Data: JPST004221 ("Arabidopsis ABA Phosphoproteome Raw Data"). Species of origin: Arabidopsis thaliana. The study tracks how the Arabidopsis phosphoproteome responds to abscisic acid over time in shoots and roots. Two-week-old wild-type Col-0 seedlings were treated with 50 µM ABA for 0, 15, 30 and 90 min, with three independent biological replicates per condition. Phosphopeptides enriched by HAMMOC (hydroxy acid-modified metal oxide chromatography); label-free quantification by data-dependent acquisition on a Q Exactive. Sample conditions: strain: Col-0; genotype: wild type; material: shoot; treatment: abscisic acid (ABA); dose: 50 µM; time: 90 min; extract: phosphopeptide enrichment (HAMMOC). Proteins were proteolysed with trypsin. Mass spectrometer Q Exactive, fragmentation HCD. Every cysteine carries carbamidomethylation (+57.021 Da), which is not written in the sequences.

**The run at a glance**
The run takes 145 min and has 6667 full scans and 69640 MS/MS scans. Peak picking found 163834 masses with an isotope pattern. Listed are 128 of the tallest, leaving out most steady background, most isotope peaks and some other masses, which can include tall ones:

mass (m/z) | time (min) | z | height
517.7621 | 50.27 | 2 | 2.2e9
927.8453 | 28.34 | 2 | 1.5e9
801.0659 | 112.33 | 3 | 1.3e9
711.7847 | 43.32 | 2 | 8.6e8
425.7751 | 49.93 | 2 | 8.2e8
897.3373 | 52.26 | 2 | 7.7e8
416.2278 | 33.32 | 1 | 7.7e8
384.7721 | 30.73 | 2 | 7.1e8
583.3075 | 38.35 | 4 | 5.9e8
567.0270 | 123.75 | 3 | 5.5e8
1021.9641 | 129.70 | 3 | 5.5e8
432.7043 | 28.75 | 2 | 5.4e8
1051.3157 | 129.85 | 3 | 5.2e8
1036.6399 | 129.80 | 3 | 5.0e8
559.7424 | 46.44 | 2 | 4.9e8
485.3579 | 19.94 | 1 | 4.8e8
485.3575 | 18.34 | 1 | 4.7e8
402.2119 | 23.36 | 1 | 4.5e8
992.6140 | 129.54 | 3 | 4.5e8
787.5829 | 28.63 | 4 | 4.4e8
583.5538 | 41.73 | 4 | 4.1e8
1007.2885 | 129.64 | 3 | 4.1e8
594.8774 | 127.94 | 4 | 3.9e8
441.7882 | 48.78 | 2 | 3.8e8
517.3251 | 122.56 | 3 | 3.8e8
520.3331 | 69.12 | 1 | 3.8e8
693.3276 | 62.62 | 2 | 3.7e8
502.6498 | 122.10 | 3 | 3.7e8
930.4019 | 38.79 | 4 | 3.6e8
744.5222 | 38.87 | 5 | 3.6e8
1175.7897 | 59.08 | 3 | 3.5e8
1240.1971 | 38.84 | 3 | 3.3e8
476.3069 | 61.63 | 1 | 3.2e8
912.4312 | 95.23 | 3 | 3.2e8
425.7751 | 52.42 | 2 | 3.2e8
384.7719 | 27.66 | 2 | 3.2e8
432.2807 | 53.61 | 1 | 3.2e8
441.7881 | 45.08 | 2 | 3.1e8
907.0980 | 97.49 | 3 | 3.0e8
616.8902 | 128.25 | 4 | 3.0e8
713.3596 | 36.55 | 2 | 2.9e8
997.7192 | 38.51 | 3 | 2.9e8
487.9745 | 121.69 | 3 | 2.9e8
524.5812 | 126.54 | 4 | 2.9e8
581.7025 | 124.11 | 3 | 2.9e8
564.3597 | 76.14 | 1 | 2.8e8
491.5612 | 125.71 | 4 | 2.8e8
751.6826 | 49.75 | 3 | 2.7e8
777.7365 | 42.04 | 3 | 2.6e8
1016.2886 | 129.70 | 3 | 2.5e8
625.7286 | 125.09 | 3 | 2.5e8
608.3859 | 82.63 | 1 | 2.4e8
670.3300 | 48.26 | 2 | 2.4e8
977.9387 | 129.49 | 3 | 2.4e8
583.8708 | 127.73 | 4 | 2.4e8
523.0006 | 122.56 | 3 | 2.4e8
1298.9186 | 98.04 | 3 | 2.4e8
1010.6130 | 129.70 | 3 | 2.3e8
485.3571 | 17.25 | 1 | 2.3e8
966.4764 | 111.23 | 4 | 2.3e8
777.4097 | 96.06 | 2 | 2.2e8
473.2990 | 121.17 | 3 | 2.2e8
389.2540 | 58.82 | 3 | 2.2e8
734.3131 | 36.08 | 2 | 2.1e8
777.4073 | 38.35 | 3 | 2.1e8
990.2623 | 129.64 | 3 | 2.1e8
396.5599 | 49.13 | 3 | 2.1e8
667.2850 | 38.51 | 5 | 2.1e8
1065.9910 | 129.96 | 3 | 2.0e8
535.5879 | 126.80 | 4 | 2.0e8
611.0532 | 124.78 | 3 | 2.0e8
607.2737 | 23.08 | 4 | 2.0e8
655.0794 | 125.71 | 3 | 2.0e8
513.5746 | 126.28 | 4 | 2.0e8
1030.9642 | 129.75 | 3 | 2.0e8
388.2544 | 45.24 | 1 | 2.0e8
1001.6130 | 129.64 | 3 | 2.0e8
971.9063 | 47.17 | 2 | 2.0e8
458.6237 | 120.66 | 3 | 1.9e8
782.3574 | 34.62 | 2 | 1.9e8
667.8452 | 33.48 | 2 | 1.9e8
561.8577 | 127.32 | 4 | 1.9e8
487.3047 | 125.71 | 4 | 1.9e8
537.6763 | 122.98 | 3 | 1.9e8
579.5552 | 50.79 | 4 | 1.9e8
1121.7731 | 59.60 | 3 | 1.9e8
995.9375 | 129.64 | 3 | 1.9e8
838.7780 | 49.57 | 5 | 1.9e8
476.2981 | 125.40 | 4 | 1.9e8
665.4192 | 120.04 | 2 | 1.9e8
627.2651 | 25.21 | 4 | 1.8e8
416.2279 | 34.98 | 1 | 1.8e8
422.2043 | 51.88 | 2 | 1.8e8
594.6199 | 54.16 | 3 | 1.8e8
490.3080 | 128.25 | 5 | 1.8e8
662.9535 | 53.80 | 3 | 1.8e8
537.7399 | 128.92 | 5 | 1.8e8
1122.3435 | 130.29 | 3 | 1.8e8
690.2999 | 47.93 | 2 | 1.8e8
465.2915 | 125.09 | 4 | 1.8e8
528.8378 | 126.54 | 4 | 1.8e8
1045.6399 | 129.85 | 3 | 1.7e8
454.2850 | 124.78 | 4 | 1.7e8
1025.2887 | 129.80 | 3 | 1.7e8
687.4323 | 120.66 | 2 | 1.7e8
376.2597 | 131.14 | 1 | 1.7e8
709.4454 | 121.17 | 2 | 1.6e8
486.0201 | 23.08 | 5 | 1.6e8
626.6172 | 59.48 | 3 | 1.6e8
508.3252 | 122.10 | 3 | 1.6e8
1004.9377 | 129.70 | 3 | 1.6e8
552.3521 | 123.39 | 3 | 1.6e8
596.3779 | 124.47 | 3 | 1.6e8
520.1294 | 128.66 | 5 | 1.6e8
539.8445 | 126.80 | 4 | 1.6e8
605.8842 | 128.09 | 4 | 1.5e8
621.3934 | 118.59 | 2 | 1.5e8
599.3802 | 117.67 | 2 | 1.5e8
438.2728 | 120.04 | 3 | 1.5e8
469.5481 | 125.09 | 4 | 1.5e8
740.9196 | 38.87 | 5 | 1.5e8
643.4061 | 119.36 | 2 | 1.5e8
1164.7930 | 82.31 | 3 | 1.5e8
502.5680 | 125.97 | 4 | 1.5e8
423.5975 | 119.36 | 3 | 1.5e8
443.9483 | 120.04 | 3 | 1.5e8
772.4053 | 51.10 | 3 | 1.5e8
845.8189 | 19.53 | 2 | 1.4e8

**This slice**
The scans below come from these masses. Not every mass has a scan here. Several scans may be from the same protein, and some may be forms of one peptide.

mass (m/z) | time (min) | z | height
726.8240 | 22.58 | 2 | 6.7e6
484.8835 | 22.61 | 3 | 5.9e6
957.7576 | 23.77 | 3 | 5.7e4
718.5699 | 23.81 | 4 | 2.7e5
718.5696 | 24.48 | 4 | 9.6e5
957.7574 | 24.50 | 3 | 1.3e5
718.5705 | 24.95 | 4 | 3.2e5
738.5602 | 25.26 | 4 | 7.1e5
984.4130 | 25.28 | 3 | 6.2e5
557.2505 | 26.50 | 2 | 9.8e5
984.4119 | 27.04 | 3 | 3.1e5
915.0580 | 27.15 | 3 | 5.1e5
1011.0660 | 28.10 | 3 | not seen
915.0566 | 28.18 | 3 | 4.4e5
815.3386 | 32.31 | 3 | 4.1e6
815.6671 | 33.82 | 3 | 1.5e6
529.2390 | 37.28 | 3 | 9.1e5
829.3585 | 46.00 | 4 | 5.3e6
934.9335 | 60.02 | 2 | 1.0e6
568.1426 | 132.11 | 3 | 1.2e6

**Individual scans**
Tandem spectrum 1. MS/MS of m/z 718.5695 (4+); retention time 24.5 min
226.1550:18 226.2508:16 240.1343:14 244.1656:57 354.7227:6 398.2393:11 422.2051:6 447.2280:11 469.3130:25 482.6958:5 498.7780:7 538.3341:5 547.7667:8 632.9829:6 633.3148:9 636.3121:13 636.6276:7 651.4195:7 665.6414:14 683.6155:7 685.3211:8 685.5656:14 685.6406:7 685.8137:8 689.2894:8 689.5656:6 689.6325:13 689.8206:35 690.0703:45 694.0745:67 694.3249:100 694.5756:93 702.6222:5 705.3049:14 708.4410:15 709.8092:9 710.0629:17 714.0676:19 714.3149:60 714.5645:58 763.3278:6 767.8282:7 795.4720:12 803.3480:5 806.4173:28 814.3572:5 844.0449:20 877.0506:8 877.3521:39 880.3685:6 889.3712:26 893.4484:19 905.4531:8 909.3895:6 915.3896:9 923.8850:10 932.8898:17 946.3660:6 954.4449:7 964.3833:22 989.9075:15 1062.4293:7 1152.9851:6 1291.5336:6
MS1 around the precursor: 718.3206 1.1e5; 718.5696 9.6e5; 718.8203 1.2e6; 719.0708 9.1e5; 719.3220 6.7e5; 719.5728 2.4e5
Annotated peaks:
mz,ion
244.1656,y2 +PK
469.3130,y4 +PK
636.3121,y5 +S[+79.9663]
806.4173,y7 +GL
893.4484,y8 +S
447.2280,y8^2
547.7667,y10^2 +SN
954.4449,y18^2
636.6276,y18^3
665.6414,y19^3 +S
705.3049,b7
877.3521,b9 +GD
964.3833,b10 +S
482.6958,b10^2
1291.5336,b13 +PTE
767.8282,b15^2 +KD
803.3480,b16^2 +A
889.3712,b18^2 +GD
932.8898,b19^2 +S
989.9075,b20^2 +N
689.2894,b21^3 +S
226.1550,y2-H2O
538.3341,y5-H3PO4
651.4195,y6-H3PO4
708.4410,y7-H3PO4
354.7227,y7-H3PO4^2
795.4720,y8-H3PO4
398.2393,y8-H3PO4^2
498.7780,y10-H3PO4^2
905.4531,y18-H3PO4^2
240.1343,b2-H2O
946.3660,b10-H2O
880.3685,b18-H2O^2
923.8850,b19-H2O^2
1152.9851,b24-H3PO4^2
694.0745,prec-H3PO4^4
714.0676,prec-H2O^4
714.3149,prec-NH3^4
694.3249,prec-H3PO4^4 iso1
694.5756,prec-H3PO4^4 iso2
714.5645,prec-NH3^4 iso1
Sequences that fit:
- KESGSTDGDSPTEKDAGDSNSGLS[+79.9663]PKPK 99%
Source protein: Protein REDUCED CHLOROPLAST COVERAGE 2 (REC2, F4JKH6)

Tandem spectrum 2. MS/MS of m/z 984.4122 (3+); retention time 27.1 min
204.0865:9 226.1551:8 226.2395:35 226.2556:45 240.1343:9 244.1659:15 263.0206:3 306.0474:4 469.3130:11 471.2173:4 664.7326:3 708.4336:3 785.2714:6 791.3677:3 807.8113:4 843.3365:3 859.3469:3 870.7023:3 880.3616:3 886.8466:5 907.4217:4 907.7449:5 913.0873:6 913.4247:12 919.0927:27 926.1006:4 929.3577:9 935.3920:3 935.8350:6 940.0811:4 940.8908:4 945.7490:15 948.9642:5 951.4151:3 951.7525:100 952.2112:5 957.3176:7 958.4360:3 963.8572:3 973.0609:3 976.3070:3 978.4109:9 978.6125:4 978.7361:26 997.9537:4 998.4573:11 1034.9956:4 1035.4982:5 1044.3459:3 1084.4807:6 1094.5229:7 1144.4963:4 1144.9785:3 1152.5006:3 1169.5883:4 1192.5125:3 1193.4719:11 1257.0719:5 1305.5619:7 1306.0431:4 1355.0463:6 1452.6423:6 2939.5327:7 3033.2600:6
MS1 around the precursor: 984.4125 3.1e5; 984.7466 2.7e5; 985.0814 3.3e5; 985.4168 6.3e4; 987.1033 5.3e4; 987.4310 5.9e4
Annotated peaks:
mz,ion
244.1659,y2 +PK
469.3130,y4 +PK
1094.5229,y10
1452.6423,y14
997.9537,y19^2
785.2714,b7
957.3176,b9 +GD
1044.3459,b10 +S
807.8113,b15^2
843.3365,b16^2 +A
929.3577,b18^2 +GD
226.1551,y2-H2O
708.4336,y7-H3PO4
1192.5125,y11-NH3
948.9642,y19-H3PO4^2
1034.9956,y21-H3PO4^2
240.1343,b2-H2O
471.2173,b5-H3PO4
859.3469,b9-H3PO4
880.3616,b18-H3PO4^2
963.8572,b19-H2O^2
1305.5619,b26-H3PO4^2
951.7525,prec-H3PO4^3
978.4109,prec-H2O^3
978.7361,prec-NH3^3
1035.4982,y21-H3PO4^2 iso1
Sequences that fit:
- KESGS[+79.9663]TDGDSPTEKDAGDSNSGLS[+79.9663]PKPK 45%
- KES[+79.9663]GSTDGDSPTEKDAGDSNSGLS[+79.9663]PKPK 25%
- KESGST[+79.9663]DGDSPTEKDAGDSNSGLS[+79.9663]PKPK 5%
Source protein: Protein REDUCED CHLOROPLAST COVERAGE 2 (REC2, F4JKH6), if the peptide is right

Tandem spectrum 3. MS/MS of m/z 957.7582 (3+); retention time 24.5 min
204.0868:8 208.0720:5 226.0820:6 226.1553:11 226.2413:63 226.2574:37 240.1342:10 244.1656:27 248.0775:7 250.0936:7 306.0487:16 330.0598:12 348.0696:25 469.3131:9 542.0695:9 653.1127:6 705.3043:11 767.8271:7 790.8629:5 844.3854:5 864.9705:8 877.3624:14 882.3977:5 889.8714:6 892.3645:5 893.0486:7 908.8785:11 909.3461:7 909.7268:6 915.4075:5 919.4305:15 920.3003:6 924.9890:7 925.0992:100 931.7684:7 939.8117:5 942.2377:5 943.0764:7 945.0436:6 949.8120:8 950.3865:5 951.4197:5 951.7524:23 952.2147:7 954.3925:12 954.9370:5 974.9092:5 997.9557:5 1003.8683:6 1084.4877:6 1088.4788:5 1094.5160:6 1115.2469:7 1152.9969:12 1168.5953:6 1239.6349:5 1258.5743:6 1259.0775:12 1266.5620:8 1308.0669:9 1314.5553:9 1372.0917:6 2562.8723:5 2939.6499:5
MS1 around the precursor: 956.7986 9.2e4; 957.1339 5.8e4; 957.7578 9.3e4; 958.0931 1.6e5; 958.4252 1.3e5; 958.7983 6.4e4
Same neutral mass as scan 1, at another charge and at about the same time. Recurring here: scan 1's b7, b9, b15^2, y2 and y4.
Annotated peaks:
mz,ion
244.1656,y2 +PK
469.3131,y4 +PK
1094.5160,y10
1266.5620,y12 +GD
790.8629,y15^2 +KDA
997.9557,y19^2
1372.0917,y27^2
705.3043,b7
877.3624,b9 +GD
767.8271,b15^2
1314.5553,b26^2
226.1553,y2-H2O
1168.5953,y12-H3PO4
1239.6349,y13-H3PO4
1258.5743,y26-H3PO4^2
240.1342,b2-H2O
1152.9969,b24-H3PO4^2
925.0992,prec-H3PO4^3
951.7524,prec-H2O^3
1259.0775,y26-H3PO4^2 iso1
Sequences that fit:
- KESGSTDGDSPTEKDAGDSNSGLS[+79.9663]PKPK 55%
- KESGSTDGDSPTEKDAGDS[+79.9663]NSGLSPKPK 15%
- KESGSTDGDSPTEKDAGDSNS[+79.9663]GLSPKPK 15%
Source protein: Protein REDUCED CHLOROPLAST COVERAGE 2 (REC2, F4JKH6)

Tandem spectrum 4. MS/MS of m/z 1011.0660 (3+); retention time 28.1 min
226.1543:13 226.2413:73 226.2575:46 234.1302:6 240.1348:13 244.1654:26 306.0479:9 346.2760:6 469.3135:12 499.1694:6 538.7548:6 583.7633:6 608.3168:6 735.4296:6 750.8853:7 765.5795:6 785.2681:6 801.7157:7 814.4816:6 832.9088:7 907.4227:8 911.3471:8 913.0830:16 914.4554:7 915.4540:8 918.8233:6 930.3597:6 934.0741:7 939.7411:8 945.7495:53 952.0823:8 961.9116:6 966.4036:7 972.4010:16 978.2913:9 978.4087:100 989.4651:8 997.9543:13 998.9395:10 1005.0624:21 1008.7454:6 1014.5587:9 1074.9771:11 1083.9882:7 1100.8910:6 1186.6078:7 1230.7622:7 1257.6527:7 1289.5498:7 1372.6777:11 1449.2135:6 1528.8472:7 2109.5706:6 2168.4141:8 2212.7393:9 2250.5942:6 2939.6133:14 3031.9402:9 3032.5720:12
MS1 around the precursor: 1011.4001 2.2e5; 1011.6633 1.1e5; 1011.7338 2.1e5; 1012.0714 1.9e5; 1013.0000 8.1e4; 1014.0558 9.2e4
Annotated peaks:
mz,ion
244.1654,y2 +PK
469.3135,y4 +PK
1014.5587,y10
1186.6078,y12 +GD
1257.6527,y13 +A
1372.6777,y14 +D
750.8853,y15^2 +K
914.4554,y18^2 +PTE
997.9543,y19^2 +S[+79.9663]
1083.9882,y21^2 +GD
226.1543,y2-H2O
1074.9771,y21-H2O^2
240.1348,b2-H2O
978.4087,prec-H3PO4^3
1005.0624,prec-H2O^3
Sequences that fit:
- KES[+79.9663]GS[+79.9663]TDGDS[+79.9663]PTEKDAGDSNSGLSPKPK 20%
- KESGS[+79.9663]T[+79.9663]DGDS[+79.9663]PTEKDAGDSNSGLSPKPK 10%
- KES[+79.9663]GST[+79.9663]DGDS[+79.9663]PTEKDAGDSNSGLSPKPK 5%
Source protein: Protein REDUCED CHLOROPLAST COVERAGE 2 (REC2, F4JKH6), if the peptide is right

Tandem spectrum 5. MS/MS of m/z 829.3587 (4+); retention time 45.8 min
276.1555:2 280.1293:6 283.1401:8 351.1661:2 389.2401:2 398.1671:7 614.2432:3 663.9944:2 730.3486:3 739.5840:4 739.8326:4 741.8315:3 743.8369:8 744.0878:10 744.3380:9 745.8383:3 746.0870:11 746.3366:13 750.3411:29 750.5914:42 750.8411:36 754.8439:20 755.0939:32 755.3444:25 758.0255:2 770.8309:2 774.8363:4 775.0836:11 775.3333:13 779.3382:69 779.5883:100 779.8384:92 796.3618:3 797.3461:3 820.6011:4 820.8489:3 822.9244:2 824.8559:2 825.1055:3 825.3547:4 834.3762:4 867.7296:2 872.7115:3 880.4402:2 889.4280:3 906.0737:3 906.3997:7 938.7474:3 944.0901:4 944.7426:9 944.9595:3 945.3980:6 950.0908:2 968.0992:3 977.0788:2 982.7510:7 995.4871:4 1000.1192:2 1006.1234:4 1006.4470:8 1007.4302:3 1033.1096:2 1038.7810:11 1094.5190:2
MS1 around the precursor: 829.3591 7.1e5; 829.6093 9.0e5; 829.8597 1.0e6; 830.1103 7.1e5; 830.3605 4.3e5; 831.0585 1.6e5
Annotated peaks:
mz,ion
276.1555,y2 +EK
389.2401,y3 +I
889.4280,y7
822.9244,y13^2
880.4402,y14^2 +D
944.9595,y15^2 +E
995.4871,y16^2 +T
663.9944,y16^3
796.3618,y19^3 +TS[+79.9663]E
834.3762,y20^3 +N
872.7115,y21^3 +D
906.3997,y22^3 +T
944.7426,y23^3 +D
982.7510,y24^3 +N
1038.7810,y26^3 +PA
779.3382,y26^4
744.3380,y6-NH3
1094.5190,y18-H3PO4^2
280.1293,b3-H2O
351.1661,b4-H2O
824.8559,prec-H2O^4
825.1055,prec-NH3^4
779.5883,y26^4 iso1
779.8384,y26^4 iso2
825.3547,prec-NH3^4 iso1
Sequences that fit:
- EAPANDTDNTS[+79.9663]ETEDQKELEKQNEEIEK 75%
- EAPANDT[+79.9663]DNTSETEDQKELEKQNEEIEK 10%
- EAPANDTDNT[+79.9663]SETEDQKELEKQNEEIEK 5%
Source protein: Protein REDUCED CHLOROPLAST COVERAGE 2 (REC2, F4JKH6)

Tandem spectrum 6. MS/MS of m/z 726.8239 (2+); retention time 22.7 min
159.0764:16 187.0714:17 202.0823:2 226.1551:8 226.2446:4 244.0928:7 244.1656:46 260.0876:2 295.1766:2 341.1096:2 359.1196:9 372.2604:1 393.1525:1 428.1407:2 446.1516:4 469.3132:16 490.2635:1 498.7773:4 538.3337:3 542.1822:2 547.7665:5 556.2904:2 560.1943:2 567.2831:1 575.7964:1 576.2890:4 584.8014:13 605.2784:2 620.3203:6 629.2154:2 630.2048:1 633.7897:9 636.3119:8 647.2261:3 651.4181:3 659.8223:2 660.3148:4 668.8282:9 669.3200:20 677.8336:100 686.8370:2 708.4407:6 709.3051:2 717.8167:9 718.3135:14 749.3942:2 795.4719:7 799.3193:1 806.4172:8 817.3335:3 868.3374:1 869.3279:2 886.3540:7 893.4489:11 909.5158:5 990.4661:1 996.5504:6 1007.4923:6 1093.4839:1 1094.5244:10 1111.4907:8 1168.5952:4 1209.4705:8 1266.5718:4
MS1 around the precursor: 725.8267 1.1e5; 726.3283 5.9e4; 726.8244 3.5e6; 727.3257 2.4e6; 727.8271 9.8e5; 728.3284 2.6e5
Relative to scan 1, this peptide measures about 1418.62 Da lighter. Recurring here: scan 1's y2, y4, y5, y7, y8 and y10^2.
Annotated peaks:
mz,ion
244.1656,y2 +PK
372.2604,y3 +K
469.3132,y4 +P
636.3119,y5 +S[+79.9663]
749.3942,y6 +L
806.4172,y7 +G
893.4489,y8 +S
1007.4923,y9 +N
1094.5244,y10 +S
547.7665,y10^2
605.2784,y11^2 +D
1266.5718,y12 +G
633.7897,y12^2
187.0714,b2 +DA
244.0928,b3 +G
359.1196,b4 +D
446.1516,b5 +S
560.1943,b6 +N
647.2261,b7 +S
817.3335,b9 +GL
1209.4705,b12 +S[+79.9663]PK
226.1551,y2-H2O
538.3337,y5-H3PO4
651.4181,y6-H3PO4
708.4407,y7-H3PO4
795.4719,y8-H3PO4
909.5158,y9-H3PO4
990.4661,y9-NH3
996.5504,y10-H3PO4
498.7773,y10-H3PO4^2
556.2904,y11-H3PO4^2
1168.5952,y12-H3PO4
584.8014,y12-H3PO4^2
620.3203,y13-H3PO4^2
341.1096,b4-H2O
428.1407,b5-H2O
542.1822,b6-H2O
629.2154,b7-H2O
630.2048,b7-NH3
799.3193,b9-H2O
886.3540,b10-H3PO4
159.0764,a2
677.8336,prec-H3PO4^2
717.8167,prec-H2O^2
718.3135,prec-NH3^2
202.0823,internal SN
260.0876,internal GDS
393.1525,internal S[+79.9663]PK
Sequences that fit:
- DAGDSNSGLS[+79.9663]PKPK 99%
Source protein: Protein REDUCED CHLOROPLAST COVERAGE 2 (REC2, F4JKH6)

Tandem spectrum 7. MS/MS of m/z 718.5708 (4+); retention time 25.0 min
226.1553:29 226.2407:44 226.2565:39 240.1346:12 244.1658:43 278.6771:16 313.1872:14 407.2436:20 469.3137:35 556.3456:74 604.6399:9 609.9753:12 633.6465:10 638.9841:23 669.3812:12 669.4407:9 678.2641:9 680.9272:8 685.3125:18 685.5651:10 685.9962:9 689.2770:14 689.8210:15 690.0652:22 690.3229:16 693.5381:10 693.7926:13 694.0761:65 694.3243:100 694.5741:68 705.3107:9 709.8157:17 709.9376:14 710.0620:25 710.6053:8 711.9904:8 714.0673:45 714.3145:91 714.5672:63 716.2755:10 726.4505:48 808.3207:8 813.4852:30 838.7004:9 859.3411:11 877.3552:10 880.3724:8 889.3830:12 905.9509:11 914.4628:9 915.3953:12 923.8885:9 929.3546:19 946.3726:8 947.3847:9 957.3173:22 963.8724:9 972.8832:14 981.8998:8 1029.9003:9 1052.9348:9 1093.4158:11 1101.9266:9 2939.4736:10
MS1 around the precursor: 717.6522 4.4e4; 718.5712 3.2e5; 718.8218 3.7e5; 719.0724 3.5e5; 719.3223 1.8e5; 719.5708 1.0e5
The same precursor as scan 1. A modification may sit on another residue here, which would move the fragments between the two sites. The peaks in common include that scan's b7, b9, y2 and y4.
Annotated peaks:
mz,ion
244.1658,y2 +PK
469.3137,y4 +PK
556.3456,y5 +S
278.6771,y5^2
669.4407,y6 +L
726.4505,y7 +G
813.4852,y8 +S
407.2436,y8^2
914.4628,y18^2
609.9753,y18^3
705.3107,b7
877.3552,b9 +GD
929.3546,b18^2
972.8832,b19^2 +S
1029.9003,b20^2 +N
1101.9266,b22^2 +SG
226.1553,y2-H2O
905.9509,y18-NH3^2
240.1346,b2-H2O
859.3411,b9-H2O
946.3726,b10-H3PO4
880.3724,b18-H3PO4^2
923.8885,b19-H3PO4^2
963.8724,b19-H2O^2
1052.9348,b22-H3PO4^2
1093.4158,b22-NH3^2
694.0761,prec-H3PO4^4
714.0673,prec-H2O^4
714.3145,prec-NH3^4
313.1872,internal SPK
694.3243,prec-H3PO4^4 iso1
694.5741,prec-H3PO4^4 iso2
714.5672,prec-NH3^4 iso1
Sequences that fit:
- KESGSTDGDS[+79.9663]PTEKDAGDSNSGLSPKPK 80%
- KESGS[+79.9663]TDGDSPTEKDAGDSNSGLSPKPK 5%
Source protein: Protein REDUCED CHLOROPLAST COVERAGE 2 (REC2, F4JKH6)

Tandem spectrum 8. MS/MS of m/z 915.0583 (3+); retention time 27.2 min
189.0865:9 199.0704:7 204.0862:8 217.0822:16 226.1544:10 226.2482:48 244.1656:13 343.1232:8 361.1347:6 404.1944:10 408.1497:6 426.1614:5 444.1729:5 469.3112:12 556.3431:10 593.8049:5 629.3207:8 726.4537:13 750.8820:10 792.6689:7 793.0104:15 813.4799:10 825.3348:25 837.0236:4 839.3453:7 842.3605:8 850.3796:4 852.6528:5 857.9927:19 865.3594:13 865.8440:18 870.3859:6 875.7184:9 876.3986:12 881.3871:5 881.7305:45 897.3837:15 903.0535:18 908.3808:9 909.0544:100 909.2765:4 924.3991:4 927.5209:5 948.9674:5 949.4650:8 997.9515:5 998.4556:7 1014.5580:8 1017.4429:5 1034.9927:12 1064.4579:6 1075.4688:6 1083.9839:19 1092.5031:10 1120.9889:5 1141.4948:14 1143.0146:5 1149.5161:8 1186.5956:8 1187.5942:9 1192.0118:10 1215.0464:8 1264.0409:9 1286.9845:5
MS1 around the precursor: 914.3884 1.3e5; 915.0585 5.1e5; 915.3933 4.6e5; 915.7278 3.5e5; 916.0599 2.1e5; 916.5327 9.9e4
Annotated peaks:
mz,ion
244.1656,y2 +PK
469.3112,y4 +PK
556.3431,y5 +S
726.4537,y7 +GL
813.4799,y8 +S
927.5209,y9 +N
1014.5580,y10 +S
1186.5956,y12 +GD
593.8049,y12^2
629.3207,y13^2 +A
750.8820,y15^2 +KD
997.9515,y19^2
1083.9839,y21^2 +GD
1141.4948,y22^2 +D
1192.0118,y23^2 +T
1264.0409,y25^2 +GS
217.0822,b2 +ES
361.1347,b4 +GS
226.1544,y2-H2O
948.9674,y19-H3PO4^2
1034.9927,y21-H3PO4^2
1075.4688,y21-NH3^2
1092.5031,y22-H3PO4^2
1143.0146,y23-H3PO4^2
1215.0464,y25-H3PO4^2
199.0704,b2-H2O
343.1232,b4-H2O
444.1729,b5-H2O
189.0865,a2
909.0544,prec-H2O^3
949.4650,y19-H3PO4^2 iso1
998.4556,y19^2 iso1
1187.5942,y12 iso1
Sequences that fit:
- ESGSTDGDS[+79.9663]PTEKDAGDSNSGLSPKPK 90%
- ESGSTDGDSPT[+79.9663]EKDAGDSNSGLSPKPK 5%
Source protein: Protein REDUCED CHLOROPLAST COVERAGE 2 (REC2, F4JKH6)

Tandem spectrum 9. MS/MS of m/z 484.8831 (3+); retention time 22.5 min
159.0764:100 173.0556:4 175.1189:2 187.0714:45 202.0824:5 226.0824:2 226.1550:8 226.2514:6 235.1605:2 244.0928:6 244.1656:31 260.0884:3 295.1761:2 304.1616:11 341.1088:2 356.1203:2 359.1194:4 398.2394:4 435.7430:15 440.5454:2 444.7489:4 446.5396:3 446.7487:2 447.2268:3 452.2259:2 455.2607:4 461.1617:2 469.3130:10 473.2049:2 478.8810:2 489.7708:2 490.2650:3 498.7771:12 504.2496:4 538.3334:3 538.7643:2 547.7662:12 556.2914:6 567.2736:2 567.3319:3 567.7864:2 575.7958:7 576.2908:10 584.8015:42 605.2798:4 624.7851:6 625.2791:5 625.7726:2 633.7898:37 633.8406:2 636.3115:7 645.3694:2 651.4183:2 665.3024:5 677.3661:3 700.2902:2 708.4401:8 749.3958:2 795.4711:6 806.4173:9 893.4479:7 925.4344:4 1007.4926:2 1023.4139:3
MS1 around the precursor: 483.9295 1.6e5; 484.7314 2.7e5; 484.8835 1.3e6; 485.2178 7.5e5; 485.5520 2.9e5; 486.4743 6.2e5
Same neutral mass as scan 6, in a different charge state and at about the same time. The peaks in common include that scan's y5, y6, y7, y8, y9, y10^2, y11^2 and y12^2.
Annotated peaks:
mz,ion
244.1656,y2 +PK
469.3130,y4 +PK
235.1605,y4^2
636.3115,y5 +S[+79.9663]
749.3958,y6 +L
806.4173,y7 +G
893.4479,y8 +S
447.2268,y8^2
1007.4926,y9 +N
504.2496,y9^2
547.7662,y10^2 +S
605.2798,y11^2 +D
633.7898,y12^2 +G
446.5396,y13^3 +A
187.0714,b2 +DA
244.0928,b3 +G
359.1194,b4 +D
226.1550,y2-H2O
538.3334,y5-H3PO4
651.4183,y6-H3PO4
708.4401,y7-H3PO4
795.4711,y8-H3PO4
398.2394,y8-H3PO4^2
455.2607,y9-H3PO4^2
498.7771,y10-H3PO4^2
538.7643,y10-H2O^2
556.2914,y11-H3PO4^2
584.8015,y12-H3PO4^2
624.7851,y12-H2O^2
625.2791,y12-NH3^2
226.0824,b3-H2O
341.1088,b4-H2O
159.0764,a2
452.2259,prec-H3PO4^3
478.8810,prec-H2O^3
173.0556,internal GD
202.0824,internal SN
260.0884,internal GDS
Sequences that fit:
- DAGDSNSGLS[+79.9663]PKPK 99%
Source protein: Protein REDUCED CHLOROPLAST COVERAGE 2 (REC2, F4JKH6)

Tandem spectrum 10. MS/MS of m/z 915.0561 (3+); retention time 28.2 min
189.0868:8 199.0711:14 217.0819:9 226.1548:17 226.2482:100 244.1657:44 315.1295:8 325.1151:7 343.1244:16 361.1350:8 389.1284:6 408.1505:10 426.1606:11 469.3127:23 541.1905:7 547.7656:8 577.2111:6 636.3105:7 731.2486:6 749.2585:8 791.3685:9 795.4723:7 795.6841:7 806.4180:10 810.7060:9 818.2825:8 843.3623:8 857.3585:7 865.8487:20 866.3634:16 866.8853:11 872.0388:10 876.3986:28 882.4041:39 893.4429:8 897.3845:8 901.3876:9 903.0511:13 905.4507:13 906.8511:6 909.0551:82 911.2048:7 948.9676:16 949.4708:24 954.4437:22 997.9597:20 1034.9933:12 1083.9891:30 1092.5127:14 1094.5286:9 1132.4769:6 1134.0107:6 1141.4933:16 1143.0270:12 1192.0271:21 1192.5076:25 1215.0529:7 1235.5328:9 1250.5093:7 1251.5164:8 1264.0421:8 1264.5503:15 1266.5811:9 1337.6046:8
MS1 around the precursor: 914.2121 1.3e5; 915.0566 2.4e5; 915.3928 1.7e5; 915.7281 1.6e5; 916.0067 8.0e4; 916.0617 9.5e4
Same precursor as scan 8. A modification may sit on another residue here, which would move the fragments between the two sites. The peaks in common include that scan's b4, y2, y4, y19^2, y21^2, y22^2, y23^2 and y25^2.
Annotated peaks:
mz,ion
244.1657,y2 +PK
469.3127,y4 +PK
636.3105,y5 +S[+79.9663]
806.4180,y7 +GL
893.4429,y8 +S
1094.5286,y10 +SN
547.7656,y10^2
1266.5811,y12 +GD
1337.6046,y13 +A
954.4437,y18^2
997.9597,y19^2 +S
1083.9891,y21^2 +GD
1141.4933,y22^2 +D
1192.0271,y23^2 +T
1235.5328,y24^2 +S
1264.0421,y25^2 +G
872.0388,y26^3 +S
217.0819,b2 +ES
361.1350,b4 +GS
577.2111,b6 +TD
749.2585,b8 +GD
1250.5093,b25^2
226.1548,y2-H2O
795.4723,y8-H3PO4
905.4507,y18-H3PO4^2
948.9676,y19-H3PO4^2
1034.9933,y21-H3PO4^2
1092.5127,y22-H3PO4^2
1132.4769,y22-H2O^2
1143.0270,y23-H3PO4^2
1215.0529,y25-H3PO4^2
199.0711,b2-H2O
343.1244,b4-H2O
731.2486,b8-H2O
818.2825,b9-H2O
189.0868,a2
882.4041,prec-H3PO4^3
909.0551,prec-H2O^3
389.1284,internal TDGD
949.4708,y19-H3PO4^2 iso1
1264.5503,y25^2 iso1
Sequences that fit:
- ESGSTDGDSPTEKDAGDSNSGLS[+79.9663]PKPK 99%
Source protein: Protein REDUCED CHLOROPLAST COVERAGE 2 (REC2, F4JKH6)

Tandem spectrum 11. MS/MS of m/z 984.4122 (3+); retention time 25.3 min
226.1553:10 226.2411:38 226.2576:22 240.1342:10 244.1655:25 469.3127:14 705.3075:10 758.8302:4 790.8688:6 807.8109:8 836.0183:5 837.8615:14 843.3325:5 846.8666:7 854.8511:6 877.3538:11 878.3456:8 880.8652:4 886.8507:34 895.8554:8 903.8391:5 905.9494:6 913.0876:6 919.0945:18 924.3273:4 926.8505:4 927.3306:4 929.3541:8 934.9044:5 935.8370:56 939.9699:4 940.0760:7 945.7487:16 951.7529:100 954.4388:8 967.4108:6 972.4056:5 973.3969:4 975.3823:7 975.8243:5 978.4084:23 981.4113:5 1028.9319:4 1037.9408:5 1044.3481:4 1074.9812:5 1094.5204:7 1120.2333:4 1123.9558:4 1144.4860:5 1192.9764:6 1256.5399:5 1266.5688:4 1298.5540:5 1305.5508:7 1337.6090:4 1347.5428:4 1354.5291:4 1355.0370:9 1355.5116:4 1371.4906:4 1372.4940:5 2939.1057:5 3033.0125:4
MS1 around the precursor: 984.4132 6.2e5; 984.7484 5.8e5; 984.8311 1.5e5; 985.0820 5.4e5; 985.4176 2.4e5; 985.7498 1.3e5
Relative to scan 1, this peptide measures about 79.97 Da heavier. The peaks in common include scan 1's b7, b9, y2, y4 and y18^2. Shifted by that mass, divided by the ion's charge: scan 1's b10 to 1044.3481, b13 to 1371.4906, b15^2 to 807.8109, b16^2 to 843.3325, b18^2 to 929.3541.
Annotated peaks:
mz,ion
244.1655,y2 +PK
469.3127,y4 +PK
1094.5204,y10
1266.5688,y12 +GD
1337.6090,y13 +A
790.8688,y15^2 +KD
954.4388,y18^2 +PTE
1037.9408,y19^2 +S[+79.9663]
1123.9558,y21^2 +GD
1347.5428,y26^2
705.3075,b7
877.3538,b9 +GD
1044.3481,b10 +S[+79.9663]
1371.4906,b13 +PTE
807.8109,b15^2 +KD
843.3325,b16^2 +A
929.3541,b18^2 +GD
1354.5291,b26^2
226.1553,y2-H2O
846.8666,y16-NH3^2
1028.9319,y19-H2O^2
1074.9812,y21-H3PO4^2
1298.5540,y26-H3PO4^2
240.1342,b2-H2O
1144.4860,b12-H3PO4
758.8302,b15-H3PO4^2
1192.9764,b24-H3PO4^2
1305.5508,b26-H3PO4^2
951.7529,prec-H3PO4^3
978.4084,prec-H2O^3
1355.0370,b26^2 iso1
1372.4940,b13 iso1
Sequences that fit:
- KESGSTDGDS[+79.9663]PTEKDAGDSNSGLS[+79.9663]PKPK 70%
- KESGSTDGDS[+79.9663]PTEKDAGDSNS[+79.9663]GLSPKPK 10%
- KESGSTDGDS[+79.9663]PTEKDAGDS[+79.9663]NSGLSPKPK 5%
Source protein: Protein REDUCED CHLOROPLAST COVERAGE 2 (REC2, F4JKH6)

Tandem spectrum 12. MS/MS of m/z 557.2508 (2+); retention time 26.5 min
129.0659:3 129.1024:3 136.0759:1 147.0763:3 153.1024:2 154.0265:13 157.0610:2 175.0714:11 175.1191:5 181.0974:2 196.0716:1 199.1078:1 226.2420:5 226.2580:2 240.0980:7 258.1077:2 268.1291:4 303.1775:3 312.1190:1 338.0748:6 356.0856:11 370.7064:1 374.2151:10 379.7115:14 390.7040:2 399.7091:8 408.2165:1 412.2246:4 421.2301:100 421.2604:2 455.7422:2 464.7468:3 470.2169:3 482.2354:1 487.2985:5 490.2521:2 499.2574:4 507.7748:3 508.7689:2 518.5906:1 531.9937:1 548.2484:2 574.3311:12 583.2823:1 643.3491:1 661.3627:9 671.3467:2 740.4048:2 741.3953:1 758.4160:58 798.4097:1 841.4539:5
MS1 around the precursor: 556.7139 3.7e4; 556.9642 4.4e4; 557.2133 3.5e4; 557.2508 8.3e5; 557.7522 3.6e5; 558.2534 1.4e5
Annotated peaks:
mz,ion
175.1191,y1 +R
303.1775,y2 +Q
374.2151,y3 +A
487.2985,y4 +L
574.3311,y5 +S
661.3627,y6 +S
758.4160,y7 +P
379.7115,y7^2
470.2169,y8^2 +T[+79.9663]
175.0714,b2 +SS
356.0856,b3 +T[+79.9663]
643.3491,y6-H2O
740.4048,y7-H2O
741.3953,y7-NH3
370.7064,y7-H2O^2
841.4539,y8-H3PO4
421.2301,y8-H3PO4^2
464.7468,y9-H3PO4^2
157.0610,b2-H2O
258.1077,b3-H3PO4
338.0748,b3-H2O
147.0763,a2
548.2484,prec-H2O^2
Sequences that fit:
- SST[+79.9663]PSSLAQR 99%
Source protein: Protein REDUCED CHLOROPLAST COVERAGE 2 (REC2, F4JKH6)

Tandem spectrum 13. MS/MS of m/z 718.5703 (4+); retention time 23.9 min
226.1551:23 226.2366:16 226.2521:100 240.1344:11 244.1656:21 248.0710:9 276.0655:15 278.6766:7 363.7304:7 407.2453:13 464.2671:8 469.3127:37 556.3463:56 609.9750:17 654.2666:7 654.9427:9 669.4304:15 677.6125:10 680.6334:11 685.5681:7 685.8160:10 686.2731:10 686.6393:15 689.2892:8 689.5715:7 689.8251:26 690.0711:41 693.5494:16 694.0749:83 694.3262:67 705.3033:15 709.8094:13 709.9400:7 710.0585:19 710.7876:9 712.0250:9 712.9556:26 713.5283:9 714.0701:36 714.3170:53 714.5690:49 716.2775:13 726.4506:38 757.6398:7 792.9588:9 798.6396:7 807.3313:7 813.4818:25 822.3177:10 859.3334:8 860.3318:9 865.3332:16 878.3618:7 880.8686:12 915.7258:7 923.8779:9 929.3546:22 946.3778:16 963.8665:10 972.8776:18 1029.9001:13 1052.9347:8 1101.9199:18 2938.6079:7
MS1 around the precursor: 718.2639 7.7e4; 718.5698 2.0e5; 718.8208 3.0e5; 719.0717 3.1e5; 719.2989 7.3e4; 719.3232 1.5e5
The same precursor as scan 1. A modification may sit on another residue here, which would move the fragments between the two sites. Shared peaks include that scan's b7, y2 and y4.
Annotated peaks:
mz,ion
244.1656,y2 +PK
469.3127,y4 +PK
556.3463,y5 +S
278.6766,y5^2
669.4304,y6 +L
726.4506,y7 +G
363.7304,y7^2
813.4818,y8 +S
407.2453,y8^2
464.2671,y9^2 +N
609.9750,y18^3
705.3033,b7
929.3546,b18^2
972.8776,b19^2 +S
1029.9001,b20^2 +N
1101.9199,b22^2 +SG
226.1551,y2-H2O
240.1344,b2-H2O
860.3318,b9-NH3
946.3778,b10-H3PO4
923.8779,b19-H3PO4^2
963.8665,b19-H2O^2
1052.9347,b22-H3PO4^2
694.0749,prec-H3PO4^4
714.0701,prec-H2O^4
714.3170,prec-NH3^4
694.3262,prec-H3PO4^4 iso1
714.5690,prec-NH3^4 iso1
Sequences that fit:
- KESGSTDGDS[+79.9663]PTEKDAGDSNSGLSPKPK 85%
Source protein: Protein REDUCED CHLOROPLAST COVERAGE 2 (REC2, F4JKH6)

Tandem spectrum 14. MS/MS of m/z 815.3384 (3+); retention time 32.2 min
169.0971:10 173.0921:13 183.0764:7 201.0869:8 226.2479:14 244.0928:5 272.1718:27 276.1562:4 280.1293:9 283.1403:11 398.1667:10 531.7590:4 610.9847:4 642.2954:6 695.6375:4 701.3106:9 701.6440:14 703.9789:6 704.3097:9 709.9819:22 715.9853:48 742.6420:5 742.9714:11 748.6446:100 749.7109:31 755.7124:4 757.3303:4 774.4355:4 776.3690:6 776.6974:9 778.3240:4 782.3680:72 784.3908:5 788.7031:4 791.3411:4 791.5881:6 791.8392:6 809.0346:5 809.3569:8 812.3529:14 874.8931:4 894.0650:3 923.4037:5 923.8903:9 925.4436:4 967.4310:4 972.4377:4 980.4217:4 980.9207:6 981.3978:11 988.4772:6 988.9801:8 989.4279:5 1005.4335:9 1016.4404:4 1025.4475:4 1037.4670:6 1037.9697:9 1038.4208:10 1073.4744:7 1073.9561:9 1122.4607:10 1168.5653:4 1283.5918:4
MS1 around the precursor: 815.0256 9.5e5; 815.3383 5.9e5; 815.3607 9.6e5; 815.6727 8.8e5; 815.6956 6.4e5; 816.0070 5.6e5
Annotated peaks:
mz,ion
276.1562,y2 +EK
774.4355,y6
923.8903,y15^2
981.3978,y16^2 +D
1038.4208,y17^2 +N
1122.4607,y19^2 +PA
748.6446,y19^3
201.0869,b2 +EA
874.8931,y15-H3PO4^2
989.4279,y17-H3PO4^2
1073.4744,y19-H3PO4^2
183.0764,b2-H2O
280.1293,b3-H2O
173.0921,a2
Sequences that fit:
- EAPANDTDNTS[+79.9663]ETEDQKELEK 35%
- EAPANDTDNTSET[+79.9663]EDQKELEK 25%
- EAPANDTDNT[+79.9663]SETEDQKELEK 10%
- EAPANDT[+79.9663]DNTSETEDQKELEK 10%
Source protein: Protein REDUCED CHLOROPLAST COVERAGE 2 (REC2, F4JKH6)

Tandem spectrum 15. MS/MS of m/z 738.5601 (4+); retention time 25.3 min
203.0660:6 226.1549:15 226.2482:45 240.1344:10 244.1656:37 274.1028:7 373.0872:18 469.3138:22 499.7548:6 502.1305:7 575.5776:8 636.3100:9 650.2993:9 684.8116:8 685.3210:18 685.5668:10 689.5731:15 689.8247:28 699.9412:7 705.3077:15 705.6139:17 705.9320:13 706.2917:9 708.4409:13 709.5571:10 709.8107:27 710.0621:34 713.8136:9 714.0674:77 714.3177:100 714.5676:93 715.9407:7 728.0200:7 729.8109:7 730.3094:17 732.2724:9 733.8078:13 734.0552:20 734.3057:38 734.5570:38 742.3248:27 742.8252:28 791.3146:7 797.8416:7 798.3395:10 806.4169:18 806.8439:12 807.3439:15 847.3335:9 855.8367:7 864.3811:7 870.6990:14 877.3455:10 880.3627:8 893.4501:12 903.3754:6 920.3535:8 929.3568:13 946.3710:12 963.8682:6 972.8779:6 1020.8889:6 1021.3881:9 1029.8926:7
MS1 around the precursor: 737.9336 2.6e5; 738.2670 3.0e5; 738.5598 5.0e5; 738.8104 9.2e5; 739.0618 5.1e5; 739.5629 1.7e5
Relative to scan 13, this peptide measures about 79.96 Da heavier. Shared peaks include that scan's b7, b18^2, b19^2, b20^2, y2 and y4. Moved by the same mass: scan 13's y5 to 636.3100, y7 to 806.4169, y8 to 893.4501.
Annotated peaks:
mz,ion
244.1656,y2 +PK
469.3138,y4 +PK
636.3100,y5 +S[+79.9663]
806.4169,y7 +GL
893.4501,y8 +S
705.3077,b7
877.3455,b9 +GD
929.3568,b18^2
972.8779,b19^2 +S
1029.8926,b20^2 +N
715.9407,b21^3 +S
226.1549,y2-H2O
708.4409,y7-H3PO4
240.1344,b2-H2O
946.3710,b10-H3PO4
880.3627,b18-H3PO4^2
920.3535,b18-H2O^2
963.8682,b19-H2O^2
1020.8889,b20-H2O^2
1021.3881,b20-NH3^2
714.0674,prec-H3PO4^4
734.0552,prec-H2O^4
734.3057,prec-NH3^4
274.1028,internal ESG
714.3177,prec-H3PO4^4 iso1
714.5676,prec-H3PO4^4 iso2
734.5570,prec-NH3^4 iso1
Sequences that fit:
- KESGSTDGDS[+79.9663]PTEKDAGDSNSGLS[+79.9663]PKPK 85%
Source protein: Protein REDUCED CHLOROPLAST COVERAGE 2 (REC2, F4JKH6)

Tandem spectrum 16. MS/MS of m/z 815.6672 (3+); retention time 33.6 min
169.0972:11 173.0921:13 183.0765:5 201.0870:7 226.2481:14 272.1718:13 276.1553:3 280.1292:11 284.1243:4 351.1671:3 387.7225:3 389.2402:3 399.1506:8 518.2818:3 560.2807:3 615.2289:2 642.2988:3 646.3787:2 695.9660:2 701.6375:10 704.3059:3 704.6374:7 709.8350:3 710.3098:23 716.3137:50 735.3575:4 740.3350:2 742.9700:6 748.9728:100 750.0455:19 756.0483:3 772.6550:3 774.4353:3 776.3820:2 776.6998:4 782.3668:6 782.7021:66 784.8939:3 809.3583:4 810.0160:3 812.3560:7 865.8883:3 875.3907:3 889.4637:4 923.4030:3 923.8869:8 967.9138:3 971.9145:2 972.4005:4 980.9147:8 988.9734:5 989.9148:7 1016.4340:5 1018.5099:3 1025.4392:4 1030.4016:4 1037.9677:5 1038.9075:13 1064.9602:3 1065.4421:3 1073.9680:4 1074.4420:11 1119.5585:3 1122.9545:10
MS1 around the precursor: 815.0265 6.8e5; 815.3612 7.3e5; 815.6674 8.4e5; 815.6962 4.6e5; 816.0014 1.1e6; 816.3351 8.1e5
Annotated peaks:
mz,ion
276.1553,y2 +EK
389.2402,y3 +L
518.2818,y4 +E
646.3787,y5 +K
774.4353,y6 +Q
387.7225,y6^2
889.4637,y7 +D
1018.5099,y8 +E
1119.5585,y9 +T
560.2807,y9^2
923.8869,y15^2
1038.9075,y17^2 +N[+0.9840]D
1074.4420,y18^2 +A
1122.9545,y19^2 +P
748.9728,y19^3
772.6550,y20^3 +A
201.0870,b2 +EA
709.8350,y12-H3PO4^2
972.4005,y16-H2O^2
989.9148,y17-H3PO4^2
1030.4016,y17-NH3^2
1025.4392,y18-H3PO4^2
1073.9680,y19-H3PO4^2
183.0765,b2-H2O
280.1292,b3-H2O
351.1671,b4-H2O
173.0921,a2
284.1243,internal PAN[+0.9840]
399.1506,internal PAN[+0.9840]D
615.2289,internal PAN[+0.9840]DTD
Sequences that fit:
- EAPAN[+0.9840]DTDNT[+79.9663]SETEDQKELEK 55%
- EAPANDTDN[+0.9840]T[+79.9663]SETEDQKELEK 35%
Source protein: Protein REDUCED CHLOROPLAST COVERAGE 2 (REC2, F4JKH6)

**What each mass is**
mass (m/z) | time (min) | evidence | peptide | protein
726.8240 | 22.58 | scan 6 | DAGDSNSGLS[+79.9663]PKPK | REC2
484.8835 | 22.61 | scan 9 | DAGDSNSGLS[+79.9663]PKPK | REC2
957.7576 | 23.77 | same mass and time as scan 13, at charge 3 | KESGSTDGDS[+79.9663]PTEKDAGDSNSGLSPKPK | REC2
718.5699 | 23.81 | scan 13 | KESGSTDGDS[+79.9663]PTEKDAGDSNSGLSPKPK | REC2
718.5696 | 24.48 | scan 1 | KESGSTDGDSPTEKDAGDSNSGLS[+79.9663]PKPK | REC2
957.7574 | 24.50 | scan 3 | KESGSTDGDSPTEKDAGDSNSGLS[+79.9663]PKPK (site uncertain) | REC2
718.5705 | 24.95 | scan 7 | KESGSTDGDS[+79.9663]PTEKDAGDSNSGLSPKPK (site uncertain) | REC2
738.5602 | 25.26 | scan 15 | KESGSTDGDS[+79.9663]PTEKDAGDSNSGLS[+79.9663]PKPK | REC2
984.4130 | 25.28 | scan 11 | KESGSTDGDS[+79.9663]PTEKDAGDSNSGLS[+79.9663]PKPK (site uncertain) | REC2
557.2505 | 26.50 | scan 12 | SST[+79.9663]PSSLAQR | REC2
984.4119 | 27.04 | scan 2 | KESGS[+79.9663]TDGDSPTEKDAGDSNSGLS[+79.9663]PKPK (only a guess) | REC2, if the peptide is right
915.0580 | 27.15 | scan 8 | ESGSTDGDS[+79.9663]PTEKDAGDSNSGLSPKPK (site uncertain) | REC2
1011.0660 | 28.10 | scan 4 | KES[+79.9663]GS[+79.9663]TDGDS[+79.9663]PTEKDAGDSNSGLSPKPK (only a guess) | REC2, if the peptide is right
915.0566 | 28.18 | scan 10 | ESGSTDGDSPTEKDAGDSNSGLS[+79.9663]PKPK | REC2
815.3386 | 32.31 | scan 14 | EAPANDTDNTS[+79.9663]ETEDQKELEK (site uncertain) | REC2
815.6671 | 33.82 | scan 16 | EAPAN[+0.9840]DTDNT[+79.9663]SETEDQKELEK (uncertain) | REC2
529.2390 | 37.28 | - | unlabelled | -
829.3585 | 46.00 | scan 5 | EAPANDTDNTS[+79.9663]ETEDQKELEKQNEEIEK (site uncertain) | REC2
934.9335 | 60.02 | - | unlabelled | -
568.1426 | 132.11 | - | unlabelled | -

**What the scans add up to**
- Scans 1, 3, 5, 6, 7, 8, 9, 10, 11, 12, 13, 14, 15 and 16: 6 peptides of Protein REDUCED CHLOROPLAST COVERAGE 2 (REC2, F4JKH6). These scans cover residues 142-169, 533-542 and 643-670 of its 1819 residues. Scans 2 and 4 may belong here too.